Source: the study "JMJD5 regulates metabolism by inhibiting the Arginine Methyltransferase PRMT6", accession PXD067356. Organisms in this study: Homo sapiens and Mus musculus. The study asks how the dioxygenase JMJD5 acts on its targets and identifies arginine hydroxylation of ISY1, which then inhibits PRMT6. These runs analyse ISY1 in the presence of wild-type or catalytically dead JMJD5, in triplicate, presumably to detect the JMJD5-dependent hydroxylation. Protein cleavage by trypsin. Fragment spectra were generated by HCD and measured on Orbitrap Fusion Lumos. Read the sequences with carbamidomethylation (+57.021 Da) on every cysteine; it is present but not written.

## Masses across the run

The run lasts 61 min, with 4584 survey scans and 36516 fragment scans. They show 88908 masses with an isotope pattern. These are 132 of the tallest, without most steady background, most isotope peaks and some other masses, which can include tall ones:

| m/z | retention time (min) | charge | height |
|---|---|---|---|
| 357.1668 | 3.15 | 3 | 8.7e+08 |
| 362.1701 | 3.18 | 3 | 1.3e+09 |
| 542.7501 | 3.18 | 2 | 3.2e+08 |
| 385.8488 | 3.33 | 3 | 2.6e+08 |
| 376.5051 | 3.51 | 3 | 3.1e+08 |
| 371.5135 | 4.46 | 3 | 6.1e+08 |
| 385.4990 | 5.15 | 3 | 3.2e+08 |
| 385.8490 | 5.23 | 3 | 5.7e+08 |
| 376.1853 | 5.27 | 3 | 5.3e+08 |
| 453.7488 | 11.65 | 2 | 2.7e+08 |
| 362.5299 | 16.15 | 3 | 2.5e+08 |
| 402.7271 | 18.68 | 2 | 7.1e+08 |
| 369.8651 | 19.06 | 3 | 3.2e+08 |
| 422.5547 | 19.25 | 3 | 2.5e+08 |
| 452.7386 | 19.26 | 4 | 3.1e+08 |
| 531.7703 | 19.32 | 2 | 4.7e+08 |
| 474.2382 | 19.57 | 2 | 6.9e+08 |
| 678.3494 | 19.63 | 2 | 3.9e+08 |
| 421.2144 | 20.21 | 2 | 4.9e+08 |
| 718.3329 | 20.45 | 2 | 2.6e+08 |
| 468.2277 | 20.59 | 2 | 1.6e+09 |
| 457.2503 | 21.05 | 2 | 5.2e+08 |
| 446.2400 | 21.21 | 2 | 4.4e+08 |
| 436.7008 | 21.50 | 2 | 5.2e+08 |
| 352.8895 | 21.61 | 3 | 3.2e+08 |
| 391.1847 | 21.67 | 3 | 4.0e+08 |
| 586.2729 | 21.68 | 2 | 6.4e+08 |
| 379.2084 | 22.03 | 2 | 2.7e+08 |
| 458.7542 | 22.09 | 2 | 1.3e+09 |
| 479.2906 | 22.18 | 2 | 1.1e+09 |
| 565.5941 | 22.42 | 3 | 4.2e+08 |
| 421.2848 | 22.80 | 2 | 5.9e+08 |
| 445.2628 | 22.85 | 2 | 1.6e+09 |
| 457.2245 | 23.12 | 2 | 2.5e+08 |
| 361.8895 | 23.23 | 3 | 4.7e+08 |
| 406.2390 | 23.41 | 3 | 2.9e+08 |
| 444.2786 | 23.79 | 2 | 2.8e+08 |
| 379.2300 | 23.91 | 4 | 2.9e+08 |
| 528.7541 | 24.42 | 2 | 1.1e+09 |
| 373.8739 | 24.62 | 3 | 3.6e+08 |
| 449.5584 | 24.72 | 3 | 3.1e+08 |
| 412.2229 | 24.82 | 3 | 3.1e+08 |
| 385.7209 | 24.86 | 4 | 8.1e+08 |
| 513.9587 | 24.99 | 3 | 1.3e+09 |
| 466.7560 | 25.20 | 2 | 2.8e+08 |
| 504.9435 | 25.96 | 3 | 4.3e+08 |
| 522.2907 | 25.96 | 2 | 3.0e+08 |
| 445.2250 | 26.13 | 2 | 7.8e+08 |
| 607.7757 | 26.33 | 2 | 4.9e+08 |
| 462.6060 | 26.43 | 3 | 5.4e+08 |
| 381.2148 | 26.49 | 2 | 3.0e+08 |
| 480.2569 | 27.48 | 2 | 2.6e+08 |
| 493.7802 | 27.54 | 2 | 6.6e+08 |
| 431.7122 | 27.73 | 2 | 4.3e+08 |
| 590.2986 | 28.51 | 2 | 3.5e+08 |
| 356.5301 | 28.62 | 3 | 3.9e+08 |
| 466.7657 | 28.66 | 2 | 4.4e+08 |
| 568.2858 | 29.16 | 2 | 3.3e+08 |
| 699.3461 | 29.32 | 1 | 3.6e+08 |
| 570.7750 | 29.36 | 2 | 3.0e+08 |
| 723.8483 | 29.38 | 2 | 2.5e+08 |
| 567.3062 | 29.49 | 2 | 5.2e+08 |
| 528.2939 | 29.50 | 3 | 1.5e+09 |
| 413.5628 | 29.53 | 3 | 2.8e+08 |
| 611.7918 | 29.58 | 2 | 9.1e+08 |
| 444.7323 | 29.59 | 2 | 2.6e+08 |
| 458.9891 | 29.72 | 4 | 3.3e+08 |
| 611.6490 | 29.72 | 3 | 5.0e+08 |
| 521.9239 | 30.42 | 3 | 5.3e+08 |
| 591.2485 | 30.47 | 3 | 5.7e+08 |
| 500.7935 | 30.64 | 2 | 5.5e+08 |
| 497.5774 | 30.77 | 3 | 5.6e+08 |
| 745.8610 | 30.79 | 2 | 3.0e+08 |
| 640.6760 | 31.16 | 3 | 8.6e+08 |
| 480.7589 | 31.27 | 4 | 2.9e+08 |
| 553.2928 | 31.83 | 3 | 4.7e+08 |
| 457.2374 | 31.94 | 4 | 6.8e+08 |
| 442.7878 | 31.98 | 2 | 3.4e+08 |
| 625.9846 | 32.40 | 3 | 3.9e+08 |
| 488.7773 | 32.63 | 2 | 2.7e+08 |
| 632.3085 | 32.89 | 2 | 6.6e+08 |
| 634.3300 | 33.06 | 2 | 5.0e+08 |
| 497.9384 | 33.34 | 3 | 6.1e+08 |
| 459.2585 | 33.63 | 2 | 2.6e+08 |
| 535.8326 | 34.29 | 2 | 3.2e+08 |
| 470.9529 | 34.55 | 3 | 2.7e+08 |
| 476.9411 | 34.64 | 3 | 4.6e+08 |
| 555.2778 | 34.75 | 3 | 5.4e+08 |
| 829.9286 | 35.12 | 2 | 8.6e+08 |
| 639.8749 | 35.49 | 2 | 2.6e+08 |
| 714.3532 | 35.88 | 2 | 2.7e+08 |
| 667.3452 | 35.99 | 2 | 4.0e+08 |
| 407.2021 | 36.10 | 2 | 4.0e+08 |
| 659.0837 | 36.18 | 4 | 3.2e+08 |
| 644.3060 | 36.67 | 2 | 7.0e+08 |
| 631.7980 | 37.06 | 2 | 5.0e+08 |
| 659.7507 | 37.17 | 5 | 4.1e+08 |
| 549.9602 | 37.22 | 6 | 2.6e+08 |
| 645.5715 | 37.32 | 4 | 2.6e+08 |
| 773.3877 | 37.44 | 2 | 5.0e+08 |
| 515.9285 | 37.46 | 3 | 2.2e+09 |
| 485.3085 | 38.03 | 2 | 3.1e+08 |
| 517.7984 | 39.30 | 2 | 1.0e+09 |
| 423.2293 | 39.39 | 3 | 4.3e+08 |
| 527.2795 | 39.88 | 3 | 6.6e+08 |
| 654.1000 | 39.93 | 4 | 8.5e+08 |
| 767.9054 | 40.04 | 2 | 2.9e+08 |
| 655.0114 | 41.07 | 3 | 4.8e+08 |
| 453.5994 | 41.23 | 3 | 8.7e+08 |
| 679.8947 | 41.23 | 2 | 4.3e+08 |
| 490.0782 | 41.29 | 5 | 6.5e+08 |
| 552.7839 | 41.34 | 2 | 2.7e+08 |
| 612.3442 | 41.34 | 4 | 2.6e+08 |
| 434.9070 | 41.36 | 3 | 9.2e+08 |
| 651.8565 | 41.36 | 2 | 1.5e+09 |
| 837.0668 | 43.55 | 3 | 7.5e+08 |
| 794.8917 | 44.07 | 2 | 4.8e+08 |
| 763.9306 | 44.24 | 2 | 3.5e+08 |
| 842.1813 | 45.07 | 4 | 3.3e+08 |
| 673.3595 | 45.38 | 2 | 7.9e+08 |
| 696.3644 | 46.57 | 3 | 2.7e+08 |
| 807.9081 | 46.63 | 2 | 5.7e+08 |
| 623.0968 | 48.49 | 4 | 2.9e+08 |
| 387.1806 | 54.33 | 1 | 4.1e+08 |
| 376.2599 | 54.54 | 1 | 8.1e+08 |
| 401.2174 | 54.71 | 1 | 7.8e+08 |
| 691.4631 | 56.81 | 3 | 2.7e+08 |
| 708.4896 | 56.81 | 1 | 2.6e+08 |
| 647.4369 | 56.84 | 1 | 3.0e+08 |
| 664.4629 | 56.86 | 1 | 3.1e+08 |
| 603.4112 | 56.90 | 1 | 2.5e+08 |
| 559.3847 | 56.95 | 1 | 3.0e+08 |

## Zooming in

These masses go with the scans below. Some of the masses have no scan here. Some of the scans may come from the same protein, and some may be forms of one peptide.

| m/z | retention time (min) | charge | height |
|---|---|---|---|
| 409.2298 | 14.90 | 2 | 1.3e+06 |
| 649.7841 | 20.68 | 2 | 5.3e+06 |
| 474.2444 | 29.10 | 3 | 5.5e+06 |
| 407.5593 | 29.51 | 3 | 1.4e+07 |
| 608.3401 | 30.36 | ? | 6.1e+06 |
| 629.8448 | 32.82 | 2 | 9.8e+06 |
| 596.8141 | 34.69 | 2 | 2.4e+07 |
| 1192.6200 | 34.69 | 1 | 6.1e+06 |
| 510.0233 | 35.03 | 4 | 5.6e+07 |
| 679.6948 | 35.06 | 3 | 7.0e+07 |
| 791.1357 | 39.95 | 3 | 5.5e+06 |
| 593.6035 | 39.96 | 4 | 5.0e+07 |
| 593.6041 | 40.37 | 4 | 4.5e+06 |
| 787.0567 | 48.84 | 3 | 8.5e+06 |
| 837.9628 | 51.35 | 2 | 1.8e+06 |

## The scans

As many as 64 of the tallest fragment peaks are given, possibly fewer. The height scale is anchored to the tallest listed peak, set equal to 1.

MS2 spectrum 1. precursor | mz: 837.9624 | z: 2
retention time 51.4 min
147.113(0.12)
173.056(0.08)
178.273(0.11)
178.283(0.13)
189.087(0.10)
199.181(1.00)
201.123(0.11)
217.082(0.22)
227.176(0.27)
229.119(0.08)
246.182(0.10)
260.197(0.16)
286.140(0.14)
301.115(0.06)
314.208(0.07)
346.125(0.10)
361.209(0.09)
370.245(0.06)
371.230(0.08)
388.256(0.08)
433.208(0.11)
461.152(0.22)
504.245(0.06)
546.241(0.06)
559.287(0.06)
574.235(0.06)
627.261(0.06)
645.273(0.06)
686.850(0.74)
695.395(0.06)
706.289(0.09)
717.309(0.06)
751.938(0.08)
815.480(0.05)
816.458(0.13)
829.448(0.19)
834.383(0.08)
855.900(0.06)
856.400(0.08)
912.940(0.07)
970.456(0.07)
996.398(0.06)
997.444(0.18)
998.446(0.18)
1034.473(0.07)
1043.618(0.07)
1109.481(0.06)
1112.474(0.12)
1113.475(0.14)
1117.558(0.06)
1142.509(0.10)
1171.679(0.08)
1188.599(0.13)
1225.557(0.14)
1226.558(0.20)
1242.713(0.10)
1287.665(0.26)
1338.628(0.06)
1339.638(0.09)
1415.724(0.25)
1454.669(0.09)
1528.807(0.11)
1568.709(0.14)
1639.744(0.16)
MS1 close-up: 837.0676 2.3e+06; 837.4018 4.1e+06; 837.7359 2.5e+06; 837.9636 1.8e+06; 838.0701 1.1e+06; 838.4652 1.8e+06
Call: [+43.0058]-EIFAQLSREAVQIK, 90%
Source protein: Mediator of RNA polymerase II transcription subunit 17 (MED17, Q9NVC6)
Fragment annotation: {"y1": 147.113, "b1": 173.056, "y2": 260.197, "b2": 286.140, "y3-H2O": 370.245, "y3-NH3": 371.230, "y3": 388.256, "b3": 433.208, "b4": 504.245, "b9++": 559.287, "y12++": 695.395, "y13++": 751.938, "parent-NH3++": 829.448, "y9": 1043.618, "b9": 1117.558, "y10": 1171.679, "b10": 1188.599, "y11": 1242.713, "b11": 1287.665, "b12": 1415.724, "b13": 1528.807}

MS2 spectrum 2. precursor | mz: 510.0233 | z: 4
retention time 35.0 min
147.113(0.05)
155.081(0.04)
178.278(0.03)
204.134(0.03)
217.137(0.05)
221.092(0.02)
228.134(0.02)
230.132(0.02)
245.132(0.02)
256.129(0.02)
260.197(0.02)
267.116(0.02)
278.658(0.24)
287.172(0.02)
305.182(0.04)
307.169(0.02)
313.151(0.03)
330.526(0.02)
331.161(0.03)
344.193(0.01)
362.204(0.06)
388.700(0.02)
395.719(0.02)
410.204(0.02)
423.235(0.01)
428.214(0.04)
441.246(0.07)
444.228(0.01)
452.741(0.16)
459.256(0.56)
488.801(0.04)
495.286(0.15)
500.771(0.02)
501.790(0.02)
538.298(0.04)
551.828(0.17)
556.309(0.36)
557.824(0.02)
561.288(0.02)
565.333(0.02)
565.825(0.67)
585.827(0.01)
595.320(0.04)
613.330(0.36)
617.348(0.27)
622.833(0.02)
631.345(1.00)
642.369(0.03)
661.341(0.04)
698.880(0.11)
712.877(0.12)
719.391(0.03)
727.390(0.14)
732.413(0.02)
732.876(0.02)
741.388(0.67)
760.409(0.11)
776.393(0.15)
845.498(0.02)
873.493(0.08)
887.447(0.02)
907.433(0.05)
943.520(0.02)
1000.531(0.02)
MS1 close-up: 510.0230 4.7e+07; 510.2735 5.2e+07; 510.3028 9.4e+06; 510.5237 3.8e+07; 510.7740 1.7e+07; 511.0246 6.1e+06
Call: NRSLYRNILMYGPPGTGK, 99%
Source protein: ATPase family AAA domain-containing protein 3A (ATAD3A, Q9NVI7)
Fragment annotation: {"y1": 147.113, "int(GP)": 155.081, "y2": 204.134, "int(LM-CO)": 217.137, "int(YG)": 221.092, "int(NI)": 228.134, "y5++": 230.132, "int(LM)": 245.132, "int(PGT)": 256.129, "y6++": 278.658, "y3-H2O": 287.172, "y3": 305.182, "y7++": 307.169, "int(PGTG)": 313.151, "y4-H2O": 344.193, "y4": 362.204, "y8++": 388.700, "b6++": 395.719, "int(PPGTG)": 410.204, "y5-H2O": 441.246, "b7-NH3++": 444.228, "b7++": 452.741, "y5": 459.256, "b8-NH3++": 500.771, "y6-H2O": 538.298, "y6": 556.309, "b9++": 565.825, "y7-H2O": 595.320, "y7": 613.330, "b10-NH3++": 622.833, "b10++": 631.345, "b11++": 712.877, "b12-NH3++": 732.876, "b12++": 741.388, "y8": 776.393, "b7-NH3": 887.447, "y9": 907.433, "b8-NH3": 1000.531}

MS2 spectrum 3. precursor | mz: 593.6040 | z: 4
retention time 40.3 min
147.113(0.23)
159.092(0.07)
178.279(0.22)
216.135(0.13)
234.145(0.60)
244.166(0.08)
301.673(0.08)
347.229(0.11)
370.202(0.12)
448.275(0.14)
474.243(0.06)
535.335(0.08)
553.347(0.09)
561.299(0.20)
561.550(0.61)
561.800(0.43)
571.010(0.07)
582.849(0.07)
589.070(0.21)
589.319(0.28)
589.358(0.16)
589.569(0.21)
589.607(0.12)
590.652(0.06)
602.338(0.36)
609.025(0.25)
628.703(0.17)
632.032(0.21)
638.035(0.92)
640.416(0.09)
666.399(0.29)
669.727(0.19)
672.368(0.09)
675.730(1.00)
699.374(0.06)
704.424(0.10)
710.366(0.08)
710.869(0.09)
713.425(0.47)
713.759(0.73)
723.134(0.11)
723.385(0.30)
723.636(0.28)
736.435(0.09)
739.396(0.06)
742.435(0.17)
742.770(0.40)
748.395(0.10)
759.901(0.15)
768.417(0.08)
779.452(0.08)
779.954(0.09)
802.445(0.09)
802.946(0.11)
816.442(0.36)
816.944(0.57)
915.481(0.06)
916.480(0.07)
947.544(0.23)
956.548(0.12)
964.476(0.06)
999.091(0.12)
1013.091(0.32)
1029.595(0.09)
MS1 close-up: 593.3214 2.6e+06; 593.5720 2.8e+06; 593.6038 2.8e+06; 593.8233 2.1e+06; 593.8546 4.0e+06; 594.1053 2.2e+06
Call: ARIRGLFSAITRPTAVNSLISK, 90%
Source protein: E3 UFM1-protein ligase 1 (UFL1, O94874)
Fragment annotation: {"y1": 147.113, "y2-H2O": 216.135, "y2": 234.145, "y3": 347.229, "b12+++": 448.275, "b16+++": 571.010, "b17+++": 609.025, "b18+++": 638.035, "b19+++": 675.730, "b20+++": 713.425, "b20+++ 13C": 713.759, "b21+++": 742.435, "b21+++ 13C": 742.770, "y15++": 779.452, "y15++ 13C": 779.954, "b18-H2O++": 947.544, "b18++": 956.548, "b19++": 1013.091, "y10": 1029.595}

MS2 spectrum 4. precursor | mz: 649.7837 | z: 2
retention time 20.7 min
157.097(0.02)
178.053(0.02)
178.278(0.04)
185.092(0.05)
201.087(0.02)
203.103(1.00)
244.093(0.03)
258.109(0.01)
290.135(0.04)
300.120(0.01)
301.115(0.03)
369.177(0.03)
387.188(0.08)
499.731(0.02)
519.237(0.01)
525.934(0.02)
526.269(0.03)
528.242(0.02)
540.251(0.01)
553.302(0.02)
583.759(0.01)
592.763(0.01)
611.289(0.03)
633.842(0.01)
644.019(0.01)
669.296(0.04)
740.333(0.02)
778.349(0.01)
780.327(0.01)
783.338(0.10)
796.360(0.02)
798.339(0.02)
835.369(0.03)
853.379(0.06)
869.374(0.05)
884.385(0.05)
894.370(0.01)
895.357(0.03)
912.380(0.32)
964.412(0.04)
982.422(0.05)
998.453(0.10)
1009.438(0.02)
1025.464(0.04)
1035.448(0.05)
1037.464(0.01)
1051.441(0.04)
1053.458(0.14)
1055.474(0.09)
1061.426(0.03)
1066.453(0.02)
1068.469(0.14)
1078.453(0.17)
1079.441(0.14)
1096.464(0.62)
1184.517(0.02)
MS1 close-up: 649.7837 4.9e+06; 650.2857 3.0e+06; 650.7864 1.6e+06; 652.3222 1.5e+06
Call: [+43.0058]-AEGPGRGDEPSPS, 85%; or another sequence or form, 15%
Source protein: ATPase family AAA domain-containing protein 3A (ATAD3A, Q9NVI7)
Fragment annotation: {"y2-H2O": 185.092, "y2": 203.103, "b2": 244.093, "y3": 290.135, "b3": 301.115, "y4-H2O": 369.177, "y4": 387.188, "y10++": 499.731, "y11-H2O++": 519.237, "y11++": 528.242, "y12-H2O++": 583.759, "y12++": 592.763, "b6": 611.289, "b8": 783.338, "a9": 884.385, "b9-H2O": 894.370, "b9-NH3": 895.357, "b9": 912.380, "y10": 998.453, "b10": 1009.438, "y11-H2O": 1037.464, "y11": 1055.474, "a11": 1068.469, "b11-H2O": 1078.453, "b11-NH3": 1079.441, "b11": 1096.464, "y12": 1184.517}

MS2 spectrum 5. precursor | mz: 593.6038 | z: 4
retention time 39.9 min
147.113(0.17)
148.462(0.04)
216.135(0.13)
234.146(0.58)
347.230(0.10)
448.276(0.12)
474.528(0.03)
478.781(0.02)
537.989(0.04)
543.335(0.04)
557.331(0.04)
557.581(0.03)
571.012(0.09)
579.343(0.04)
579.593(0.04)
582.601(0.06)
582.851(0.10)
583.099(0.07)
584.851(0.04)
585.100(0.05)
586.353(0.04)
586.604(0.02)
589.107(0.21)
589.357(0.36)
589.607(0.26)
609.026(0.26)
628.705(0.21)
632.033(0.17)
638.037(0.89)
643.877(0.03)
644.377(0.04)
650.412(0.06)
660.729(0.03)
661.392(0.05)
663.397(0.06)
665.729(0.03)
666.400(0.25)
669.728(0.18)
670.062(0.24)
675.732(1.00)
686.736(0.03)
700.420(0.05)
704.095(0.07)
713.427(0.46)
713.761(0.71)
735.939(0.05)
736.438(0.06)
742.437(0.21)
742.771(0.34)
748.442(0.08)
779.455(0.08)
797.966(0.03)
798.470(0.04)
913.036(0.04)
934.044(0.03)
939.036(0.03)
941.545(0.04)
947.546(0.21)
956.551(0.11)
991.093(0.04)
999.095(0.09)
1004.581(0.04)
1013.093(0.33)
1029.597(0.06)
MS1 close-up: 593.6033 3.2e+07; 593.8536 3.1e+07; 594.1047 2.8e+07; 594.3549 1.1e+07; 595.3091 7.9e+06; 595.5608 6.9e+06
Same precursor as scan 3 and at about the same time. Shared peaks include scan 3's b19+++, b20+++, b21+++, y1, y2, y3, y10 and y15++.
Call: ARIRGLFSAITRPTAVNSLISK, 99%
Source protein: E3 UFM1-protein ligase 1 (UFL1, O94874)
Fragment annotation: {"y1": 147.113, "y2-H2O": 216.135, "y2": 234.146, "y3": 347.230, "b12+++": 448.276, "b15+++": 537.989, "b10++": 543.335, "b16+++": 571.012, "b11-H2O++": 584.851, "parent-H2O++++": 589.107, "parent-H2O++++ 13C": 589.357, "parent-H2O++++ 13C2": 589.607, "b17+++": 609.026, "b18+++": 638.037, "y12++": 643.877, "y12++ 13C": 644.377, "b6-NH3": 650.412, "y6": 661.392, "b12-NH3++": 663.397, "b19+++": 675.732, "y13++": 700.420, "b20+++": 713.427, "b20+++ 13C": 713.761, "y14++": 735.939, "y14++ 13C": 736.438, "b21+++": 742.437, "b21+++ 13C": 742.771, "y15++": 779.455, "b15-NH3++": 797.966, "b15-NH3++ 13C": 798.470, "b17++": 913.036, "b18-H2O++": 947.546, "b18++": 956.551, "b19-NH3++": 1004.581, "b19++": 1013.093, "y10": 1029.597}

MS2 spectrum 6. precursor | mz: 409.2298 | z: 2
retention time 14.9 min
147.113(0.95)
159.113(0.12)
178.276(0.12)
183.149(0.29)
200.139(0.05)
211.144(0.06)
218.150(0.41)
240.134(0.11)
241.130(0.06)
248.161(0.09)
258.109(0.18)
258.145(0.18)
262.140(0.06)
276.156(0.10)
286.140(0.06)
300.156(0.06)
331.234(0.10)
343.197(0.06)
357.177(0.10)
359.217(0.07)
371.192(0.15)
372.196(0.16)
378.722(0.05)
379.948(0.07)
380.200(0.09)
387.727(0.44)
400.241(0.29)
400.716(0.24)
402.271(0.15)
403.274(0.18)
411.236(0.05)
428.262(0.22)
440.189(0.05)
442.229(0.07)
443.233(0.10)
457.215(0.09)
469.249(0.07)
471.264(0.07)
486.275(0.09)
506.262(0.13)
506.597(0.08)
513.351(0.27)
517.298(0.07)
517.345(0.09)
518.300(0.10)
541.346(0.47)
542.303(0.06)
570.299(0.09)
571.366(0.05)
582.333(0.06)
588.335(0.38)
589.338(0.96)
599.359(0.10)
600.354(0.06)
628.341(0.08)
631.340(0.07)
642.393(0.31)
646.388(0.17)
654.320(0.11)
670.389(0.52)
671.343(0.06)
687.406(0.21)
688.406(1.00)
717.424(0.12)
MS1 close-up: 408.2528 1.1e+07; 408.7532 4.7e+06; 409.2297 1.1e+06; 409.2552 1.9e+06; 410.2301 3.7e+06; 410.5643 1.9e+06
Call: [+43.0058]-GAERLTK, 85%; or another sequence or form, 15%
Source protein: Mediator of RNA polymerase II transcription subunit 17 (MED17, Q9NVC6)
Fragment annotation: {"y1": 147.113, "y2": 248.161, "y6++": 359.217, "parent-NH3++": 400.716, "b4-NH3": 440.189, "b4": 457.215, "y4": 517.345, "a5": 542.303, "b5": 570.299, "y5": 646.388, "b6-NH3": 654.320, "b6": 671.343, "y6": 717.424}

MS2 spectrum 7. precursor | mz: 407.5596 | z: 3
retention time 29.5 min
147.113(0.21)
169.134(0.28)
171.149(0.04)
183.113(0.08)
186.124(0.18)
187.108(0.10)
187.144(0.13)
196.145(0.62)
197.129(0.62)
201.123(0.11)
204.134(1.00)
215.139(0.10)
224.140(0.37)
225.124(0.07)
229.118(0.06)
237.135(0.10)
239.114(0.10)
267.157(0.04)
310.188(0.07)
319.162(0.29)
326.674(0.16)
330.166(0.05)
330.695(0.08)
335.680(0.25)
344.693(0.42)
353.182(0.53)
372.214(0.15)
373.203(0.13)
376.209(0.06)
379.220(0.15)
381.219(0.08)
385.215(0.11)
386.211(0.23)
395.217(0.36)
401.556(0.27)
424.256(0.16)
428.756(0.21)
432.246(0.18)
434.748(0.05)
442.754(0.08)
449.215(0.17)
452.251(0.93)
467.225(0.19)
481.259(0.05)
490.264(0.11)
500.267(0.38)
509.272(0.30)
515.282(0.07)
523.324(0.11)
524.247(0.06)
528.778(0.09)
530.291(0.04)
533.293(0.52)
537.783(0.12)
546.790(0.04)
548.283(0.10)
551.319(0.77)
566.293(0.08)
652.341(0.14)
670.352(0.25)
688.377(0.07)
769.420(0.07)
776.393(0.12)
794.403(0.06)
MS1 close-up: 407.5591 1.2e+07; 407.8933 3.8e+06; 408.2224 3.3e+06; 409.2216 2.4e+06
Call: QLE[-18.0106]VVHTLDGK, 90%
Source protein: E3 UFM1-protein ligase 1 (UFL1, O94874)
Fragment annotation: {"y1": 147.113, "y2-H2O": 186.124, "y2-NH3": 187.108, "int(TL-CO)": 187.144, "int(TL-H2O)": 197.129, "int(LD-CO)": 201.123, "y2": 204.134, "int(TL)": 215.139, "b2-H2O": 224.140, "b2-NH3": 225.124, "int(LD)": 229.118, "int(VH)": 237.135, "int(HT)": 239.114, "y3": 319.162, "y6-H2O++": 326.674, "int(TLD)": 330.166, "y6++": 335.680, "b6++": 344.693, "b3": 353.182, "y7-H2O++": 376.209, "y7++": 385.215, "b7-H2O++": 386.211, "b7++": 395.217, "parent-H2O+++": 401.556, "a4": 424.256, "y4": 432.246, "y8++": 434.748, "b8-H2O++": 442.754, "b4": 452.251, "int(HTLD)": 467.225, "y9-H2O++": 481.259, "y9++": 490.264, "b9-H2O++": 500.267, "b9++": 509.272, "y5-H2O": 515.282, "a5": 523.324, "b10-H2O++": 528.778, "y5": 533.293, "b10++": 537.783, "b5": 551.319, "y6-H2O": 652.341, "y6": 670.352, "b6": 688.377, "y7": 769.420}

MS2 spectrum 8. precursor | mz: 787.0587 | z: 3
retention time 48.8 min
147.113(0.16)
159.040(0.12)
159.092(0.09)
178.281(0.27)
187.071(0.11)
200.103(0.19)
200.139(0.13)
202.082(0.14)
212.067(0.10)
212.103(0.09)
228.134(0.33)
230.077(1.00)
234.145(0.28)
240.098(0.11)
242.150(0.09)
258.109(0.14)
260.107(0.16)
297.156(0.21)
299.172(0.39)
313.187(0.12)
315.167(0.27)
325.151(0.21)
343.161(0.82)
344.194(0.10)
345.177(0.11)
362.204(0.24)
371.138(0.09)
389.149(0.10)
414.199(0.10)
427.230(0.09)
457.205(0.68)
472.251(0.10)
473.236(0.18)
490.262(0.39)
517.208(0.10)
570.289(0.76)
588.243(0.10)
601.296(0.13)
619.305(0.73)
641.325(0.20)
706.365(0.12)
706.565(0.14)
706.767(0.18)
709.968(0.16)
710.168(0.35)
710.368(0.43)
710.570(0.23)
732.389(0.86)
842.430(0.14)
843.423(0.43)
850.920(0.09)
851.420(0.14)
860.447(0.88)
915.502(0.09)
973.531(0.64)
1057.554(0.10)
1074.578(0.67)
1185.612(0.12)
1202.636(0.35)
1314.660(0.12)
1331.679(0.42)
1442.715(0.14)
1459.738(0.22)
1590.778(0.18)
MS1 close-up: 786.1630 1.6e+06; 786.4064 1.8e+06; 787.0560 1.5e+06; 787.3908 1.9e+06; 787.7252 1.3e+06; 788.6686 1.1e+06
Call: [+43.0058]-DALNLAQMQEQTLQLEQQSK, 80%; or another sequence or form, 20%
Source protein: ATPase family AAA domain-containing protein 3A (ATAD3A, Q9NVI7) (or a close relative), if the peptide is right
Fragment annotation: {"y1": 147.113, "b1": 159.040, "int(AQ)": 200.103, "int(LN-CO)": 200.139, "a2": 202.082, "b2-H2O": 212.067, "int(LN)": 228.134, "b2": 230.077, "y2": 234.145, "int(QE-H2O)": 240.098, "int(LQ)": 242.150, "int(QE)": 258.109, "int(QM)": 260.107, "int(ALN)": 299.172, "int(LAQ)": 313.187, "a3": 315.167, "b3-H2O": 325.151, "b3": 343.161, "y3-H2O": 344.194, "y3-NH3": 345.177, "y3": 362.204, "int(MQE-H2O)": 371.138, "int(MQE)": 389.149, "int(NLAQ)": 427.230, "b4": 457.205, "y4-H2O": 472.251, "y4-NH3": 473.236, "y4": 490.262, "int(QMQE)": 517.208, "b5": 570.289, "y5-H2O": 601.296, "y5": 619.305, "b6": 641.325, "y6": 732.389, "y7-H2O": 842.430, "y7-NH3": 843.423, "y14-H2O++": 850.920, "y14-H2O++ 13C": 851.420, "y7": 860.447, "y8": 973.531, "y9-NH3": 1057.554, "y9": 1074.578, "y10-NH3": 1185.612, "y10": 1202.636, "y11-NH3": 1314.660, "y11": 1331.679, "y12-NH3": 1442.715, "y12": 1459.738, "y13": 1590.778}

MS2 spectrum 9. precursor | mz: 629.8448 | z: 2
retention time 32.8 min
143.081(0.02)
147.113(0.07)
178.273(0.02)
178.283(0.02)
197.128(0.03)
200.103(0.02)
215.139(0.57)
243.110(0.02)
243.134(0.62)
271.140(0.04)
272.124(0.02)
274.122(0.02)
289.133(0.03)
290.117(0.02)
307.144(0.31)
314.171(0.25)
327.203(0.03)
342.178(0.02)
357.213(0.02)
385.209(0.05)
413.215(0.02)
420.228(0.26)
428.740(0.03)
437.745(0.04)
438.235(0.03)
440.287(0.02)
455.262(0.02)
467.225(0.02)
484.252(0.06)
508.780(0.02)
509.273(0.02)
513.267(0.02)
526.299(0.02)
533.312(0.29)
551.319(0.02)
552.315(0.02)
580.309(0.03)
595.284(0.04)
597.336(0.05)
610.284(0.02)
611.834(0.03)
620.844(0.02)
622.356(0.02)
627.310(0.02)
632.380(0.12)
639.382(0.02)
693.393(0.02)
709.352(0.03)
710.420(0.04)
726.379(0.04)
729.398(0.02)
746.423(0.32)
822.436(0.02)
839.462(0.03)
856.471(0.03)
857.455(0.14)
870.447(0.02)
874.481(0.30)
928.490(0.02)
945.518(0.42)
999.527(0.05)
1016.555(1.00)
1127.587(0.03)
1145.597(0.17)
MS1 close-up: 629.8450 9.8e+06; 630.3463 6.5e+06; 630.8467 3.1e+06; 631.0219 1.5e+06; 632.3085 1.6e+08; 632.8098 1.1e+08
Call: LEAAQNVLLCK, 99%
Source protein: Mediator of RNA polymerase II transcription subunit 17 (MED17, Q9NVC6)
Fragment annotation: {"int(AA)": 143.081, "y1": 147.113, "int(AQ)": 200.103, "a2": 215.139, "int(QN)": 243.110, "b2": 243.134, "int(AAQ)": 271.140, "int(EAA)": 272.124, "int(LC)": 274.122, "y2-H2O": 289.133, "y2-NH3": 290.117, "y2": 307.144, "b3": 314.171, "int(NVL)": 327.203, "int(QNV)": 342.178, "a4": 357.213, "b4": 385.209, "int(AQNV)": 413.215, "y3": 420.228, "y7++": 437.745, "int(NVLL)": 440.287, "int(QNVL)": 455.262, "y9++": 508.780, "b5": 513.267, "y4": 533.312, "b6-NH3": 610.284, "parent-H2O++": 620.844, "b6": 627.310, "y5": 632.380, "b7-NH3": 709.352, "b7": 726.379, "y6-NH3": 729.398, "y6": 746.423, "b8-NH3": 822.436, "b8": 839.462, "y7-NH3": 857.455, "y7": 874.481, "y8-NH3": 928.490, "y8": 945.518, "y9-NH3": 999.527, "y9": 1016.555, "y10-H2O": 1127.587, "y10": 1145.597}

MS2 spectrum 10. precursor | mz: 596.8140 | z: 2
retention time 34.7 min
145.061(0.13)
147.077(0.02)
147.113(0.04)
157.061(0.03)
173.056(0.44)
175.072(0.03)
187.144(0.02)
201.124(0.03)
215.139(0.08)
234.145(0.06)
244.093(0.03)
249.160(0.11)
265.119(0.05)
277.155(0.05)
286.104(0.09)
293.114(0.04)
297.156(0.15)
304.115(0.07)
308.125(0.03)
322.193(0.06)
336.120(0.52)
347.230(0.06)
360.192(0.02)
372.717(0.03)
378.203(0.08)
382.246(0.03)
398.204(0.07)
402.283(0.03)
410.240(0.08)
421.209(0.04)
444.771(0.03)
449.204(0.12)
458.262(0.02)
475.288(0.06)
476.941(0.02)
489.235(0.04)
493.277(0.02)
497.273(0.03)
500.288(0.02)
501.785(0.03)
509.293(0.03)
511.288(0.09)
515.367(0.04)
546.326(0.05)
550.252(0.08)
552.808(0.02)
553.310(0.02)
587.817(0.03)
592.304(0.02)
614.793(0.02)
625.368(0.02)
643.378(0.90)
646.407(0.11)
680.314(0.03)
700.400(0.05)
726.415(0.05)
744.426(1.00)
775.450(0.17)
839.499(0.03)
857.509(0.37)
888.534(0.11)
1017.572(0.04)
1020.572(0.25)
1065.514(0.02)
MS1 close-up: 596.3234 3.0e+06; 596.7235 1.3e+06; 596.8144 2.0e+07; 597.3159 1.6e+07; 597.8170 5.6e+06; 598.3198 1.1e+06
Call: [+43.0058]-EYITPAQISK, 90%
Source protein: E3 UFM1-protein ligase 1 (UFL1, O94874)
Fragment annotation: {"a1": 145.061, "y1": 147.113, "b1": 173.056, "int(IT-CO)": 187.144, "int(IS)": 201.124, "int(IT)": 215.139, "y2": 234.145, "int(YI-CO)": 249.160, "int(YI)": 277.155, "int(PAQ)": 297.156, "a2": 308.125, "y6++": 322.193, "b2": 336.120, "y3": 347.230, "int(YIT-H2O)": 360.192, "y7++": 372.717, "int(YIT)": 378.203, "int(TPAQ)": 398.204, "int(PAQI)": 410.240, "a3": 421.209, "b3": 449.204, "y4-NH3": 458.262, "y4": 475.288, "int(PAQIS)": 497.273, "y9-H2O++": 501.785, "y5": 546.326, "b4": 550.252, "y6-H2O": 625.368, "y6": 643.378, "y7-H2O": 726.415, "y7": 744.426, "y8-H2O": 839.499, "y8": 857.509, "y9": 1020.572}

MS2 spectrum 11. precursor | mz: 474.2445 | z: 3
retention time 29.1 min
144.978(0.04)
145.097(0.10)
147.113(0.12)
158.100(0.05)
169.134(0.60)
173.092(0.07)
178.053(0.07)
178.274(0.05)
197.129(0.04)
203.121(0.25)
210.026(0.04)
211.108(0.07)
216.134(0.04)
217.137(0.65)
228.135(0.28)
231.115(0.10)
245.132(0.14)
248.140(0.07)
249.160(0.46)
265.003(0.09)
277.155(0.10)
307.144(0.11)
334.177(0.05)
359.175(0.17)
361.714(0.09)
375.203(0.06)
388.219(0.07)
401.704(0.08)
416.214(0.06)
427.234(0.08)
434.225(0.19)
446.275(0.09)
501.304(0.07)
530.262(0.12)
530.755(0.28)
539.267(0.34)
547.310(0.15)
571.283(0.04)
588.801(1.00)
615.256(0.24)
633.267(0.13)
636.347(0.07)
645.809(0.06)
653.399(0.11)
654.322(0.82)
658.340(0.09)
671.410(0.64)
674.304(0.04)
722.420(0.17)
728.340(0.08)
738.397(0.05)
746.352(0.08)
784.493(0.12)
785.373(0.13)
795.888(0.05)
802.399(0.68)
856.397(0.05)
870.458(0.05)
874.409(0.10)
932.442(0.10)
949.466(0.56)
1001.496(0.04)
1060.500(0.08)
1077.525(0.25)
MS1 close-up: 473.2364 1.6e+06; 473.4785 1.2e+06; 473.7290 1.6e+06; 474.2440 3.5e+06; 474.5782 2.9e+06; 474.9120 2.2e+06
Call: IMVQFPRNQCK, 99%
Source protein: Mediator of RNA polymerase II transcription subunit 17 (MED17, Q9NVC6)
Fragment annotation: {"y1": 147.113, "int(MV-CO)": 203.121, "a2": 217.137, "int(VQ)": 228.135, "int(MV)": 231.115, "b2": 245.132, "y2": 307.144, "int(MVQ)": 359.175, "int(VQF)": 375.203, "y6++": 401.704, "y8-NH3++": 530.755, "y8++": 539.267, "y9++": 588.801, "y10-NH3++": 645.809, "y10++": 654.322, "y6-NH3": 785.373, "y6": 802.399, "y7-NH3": 932.442, "y7": 949.466, "y8-NH3": 1060.500, "y8": 1077.525}

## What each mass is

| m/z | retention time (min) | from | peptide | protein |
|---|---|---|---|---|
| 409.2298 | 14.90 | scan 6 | [+43.0058]-GAERLTK | MED17 |
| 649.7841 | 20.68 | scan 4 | [+43.0058]-AEGPGRGDEPSPS | ATAD3A |
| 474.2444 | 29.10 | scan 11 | IMVQFPRNQCK | MED17 |
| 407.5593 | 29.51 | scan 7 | QLE[-18.0106]VVHTLDGK | UFL1 |
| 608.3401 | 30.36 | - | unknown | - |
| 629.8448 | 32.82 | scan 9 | LEAAQNVLLCK | MED17 |
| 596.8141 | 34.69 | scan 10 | [+43.0058]-EYITPAQISK | UFL1 |
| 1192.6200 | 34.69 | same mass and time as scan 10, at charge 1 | [+43.0058]-EYITPAQISK | UFL1 |
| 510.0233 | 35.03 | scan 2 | NRSLYRNILMYGPPGTGK | ATAD3A |
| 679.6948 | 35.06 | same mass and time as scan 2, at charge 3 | NRSLYRNILMYGPPGTGK | ATAD3A |
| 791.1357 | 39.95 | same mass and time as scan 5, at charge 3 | ARIRGLFSAITRPTAVNSLISK | UFL1 |
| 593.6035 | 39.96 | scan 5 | ARIRGLFSAITRPTAVNSLISK | UFL1 |
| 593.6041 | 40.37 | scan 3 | ARIRGLFSAITRPTAVNSLISK | UFL1 |
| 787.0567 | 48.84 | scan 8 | [+43.0058]-DALNLAQMQEQTLQLEQQSK (uncertain) | ATAD3A (or a close relative), if the peptide is right |
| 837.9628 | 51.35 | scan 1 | [+43.0058]-EIFAQLSREAVQIK | MED17 |

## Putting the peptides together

- Scans 1, 6, 9 and 11: 4 peptides of Mediator of RNA polymerase II transcription subunit 17 (MED17, Q9NVC6). These scans cover residues 163-169, 295-319 and 592-602 of its 651 residues.
- Scans 2 and 4: 2 peptides of ATPase family AAA domain-containing protein 3A (ATAD3A, Q9NVI7). These scans cover residues 341-358 and 574-586 of its 586 residues. Scan 8 may belong here too.
- Scans 3, 5, 7 and 10: 3 peptides of E3 UFM1-protein ligase 1 (UFL1, O94874). These scans cover residues 44-64 and 188-209 of its 794 residues.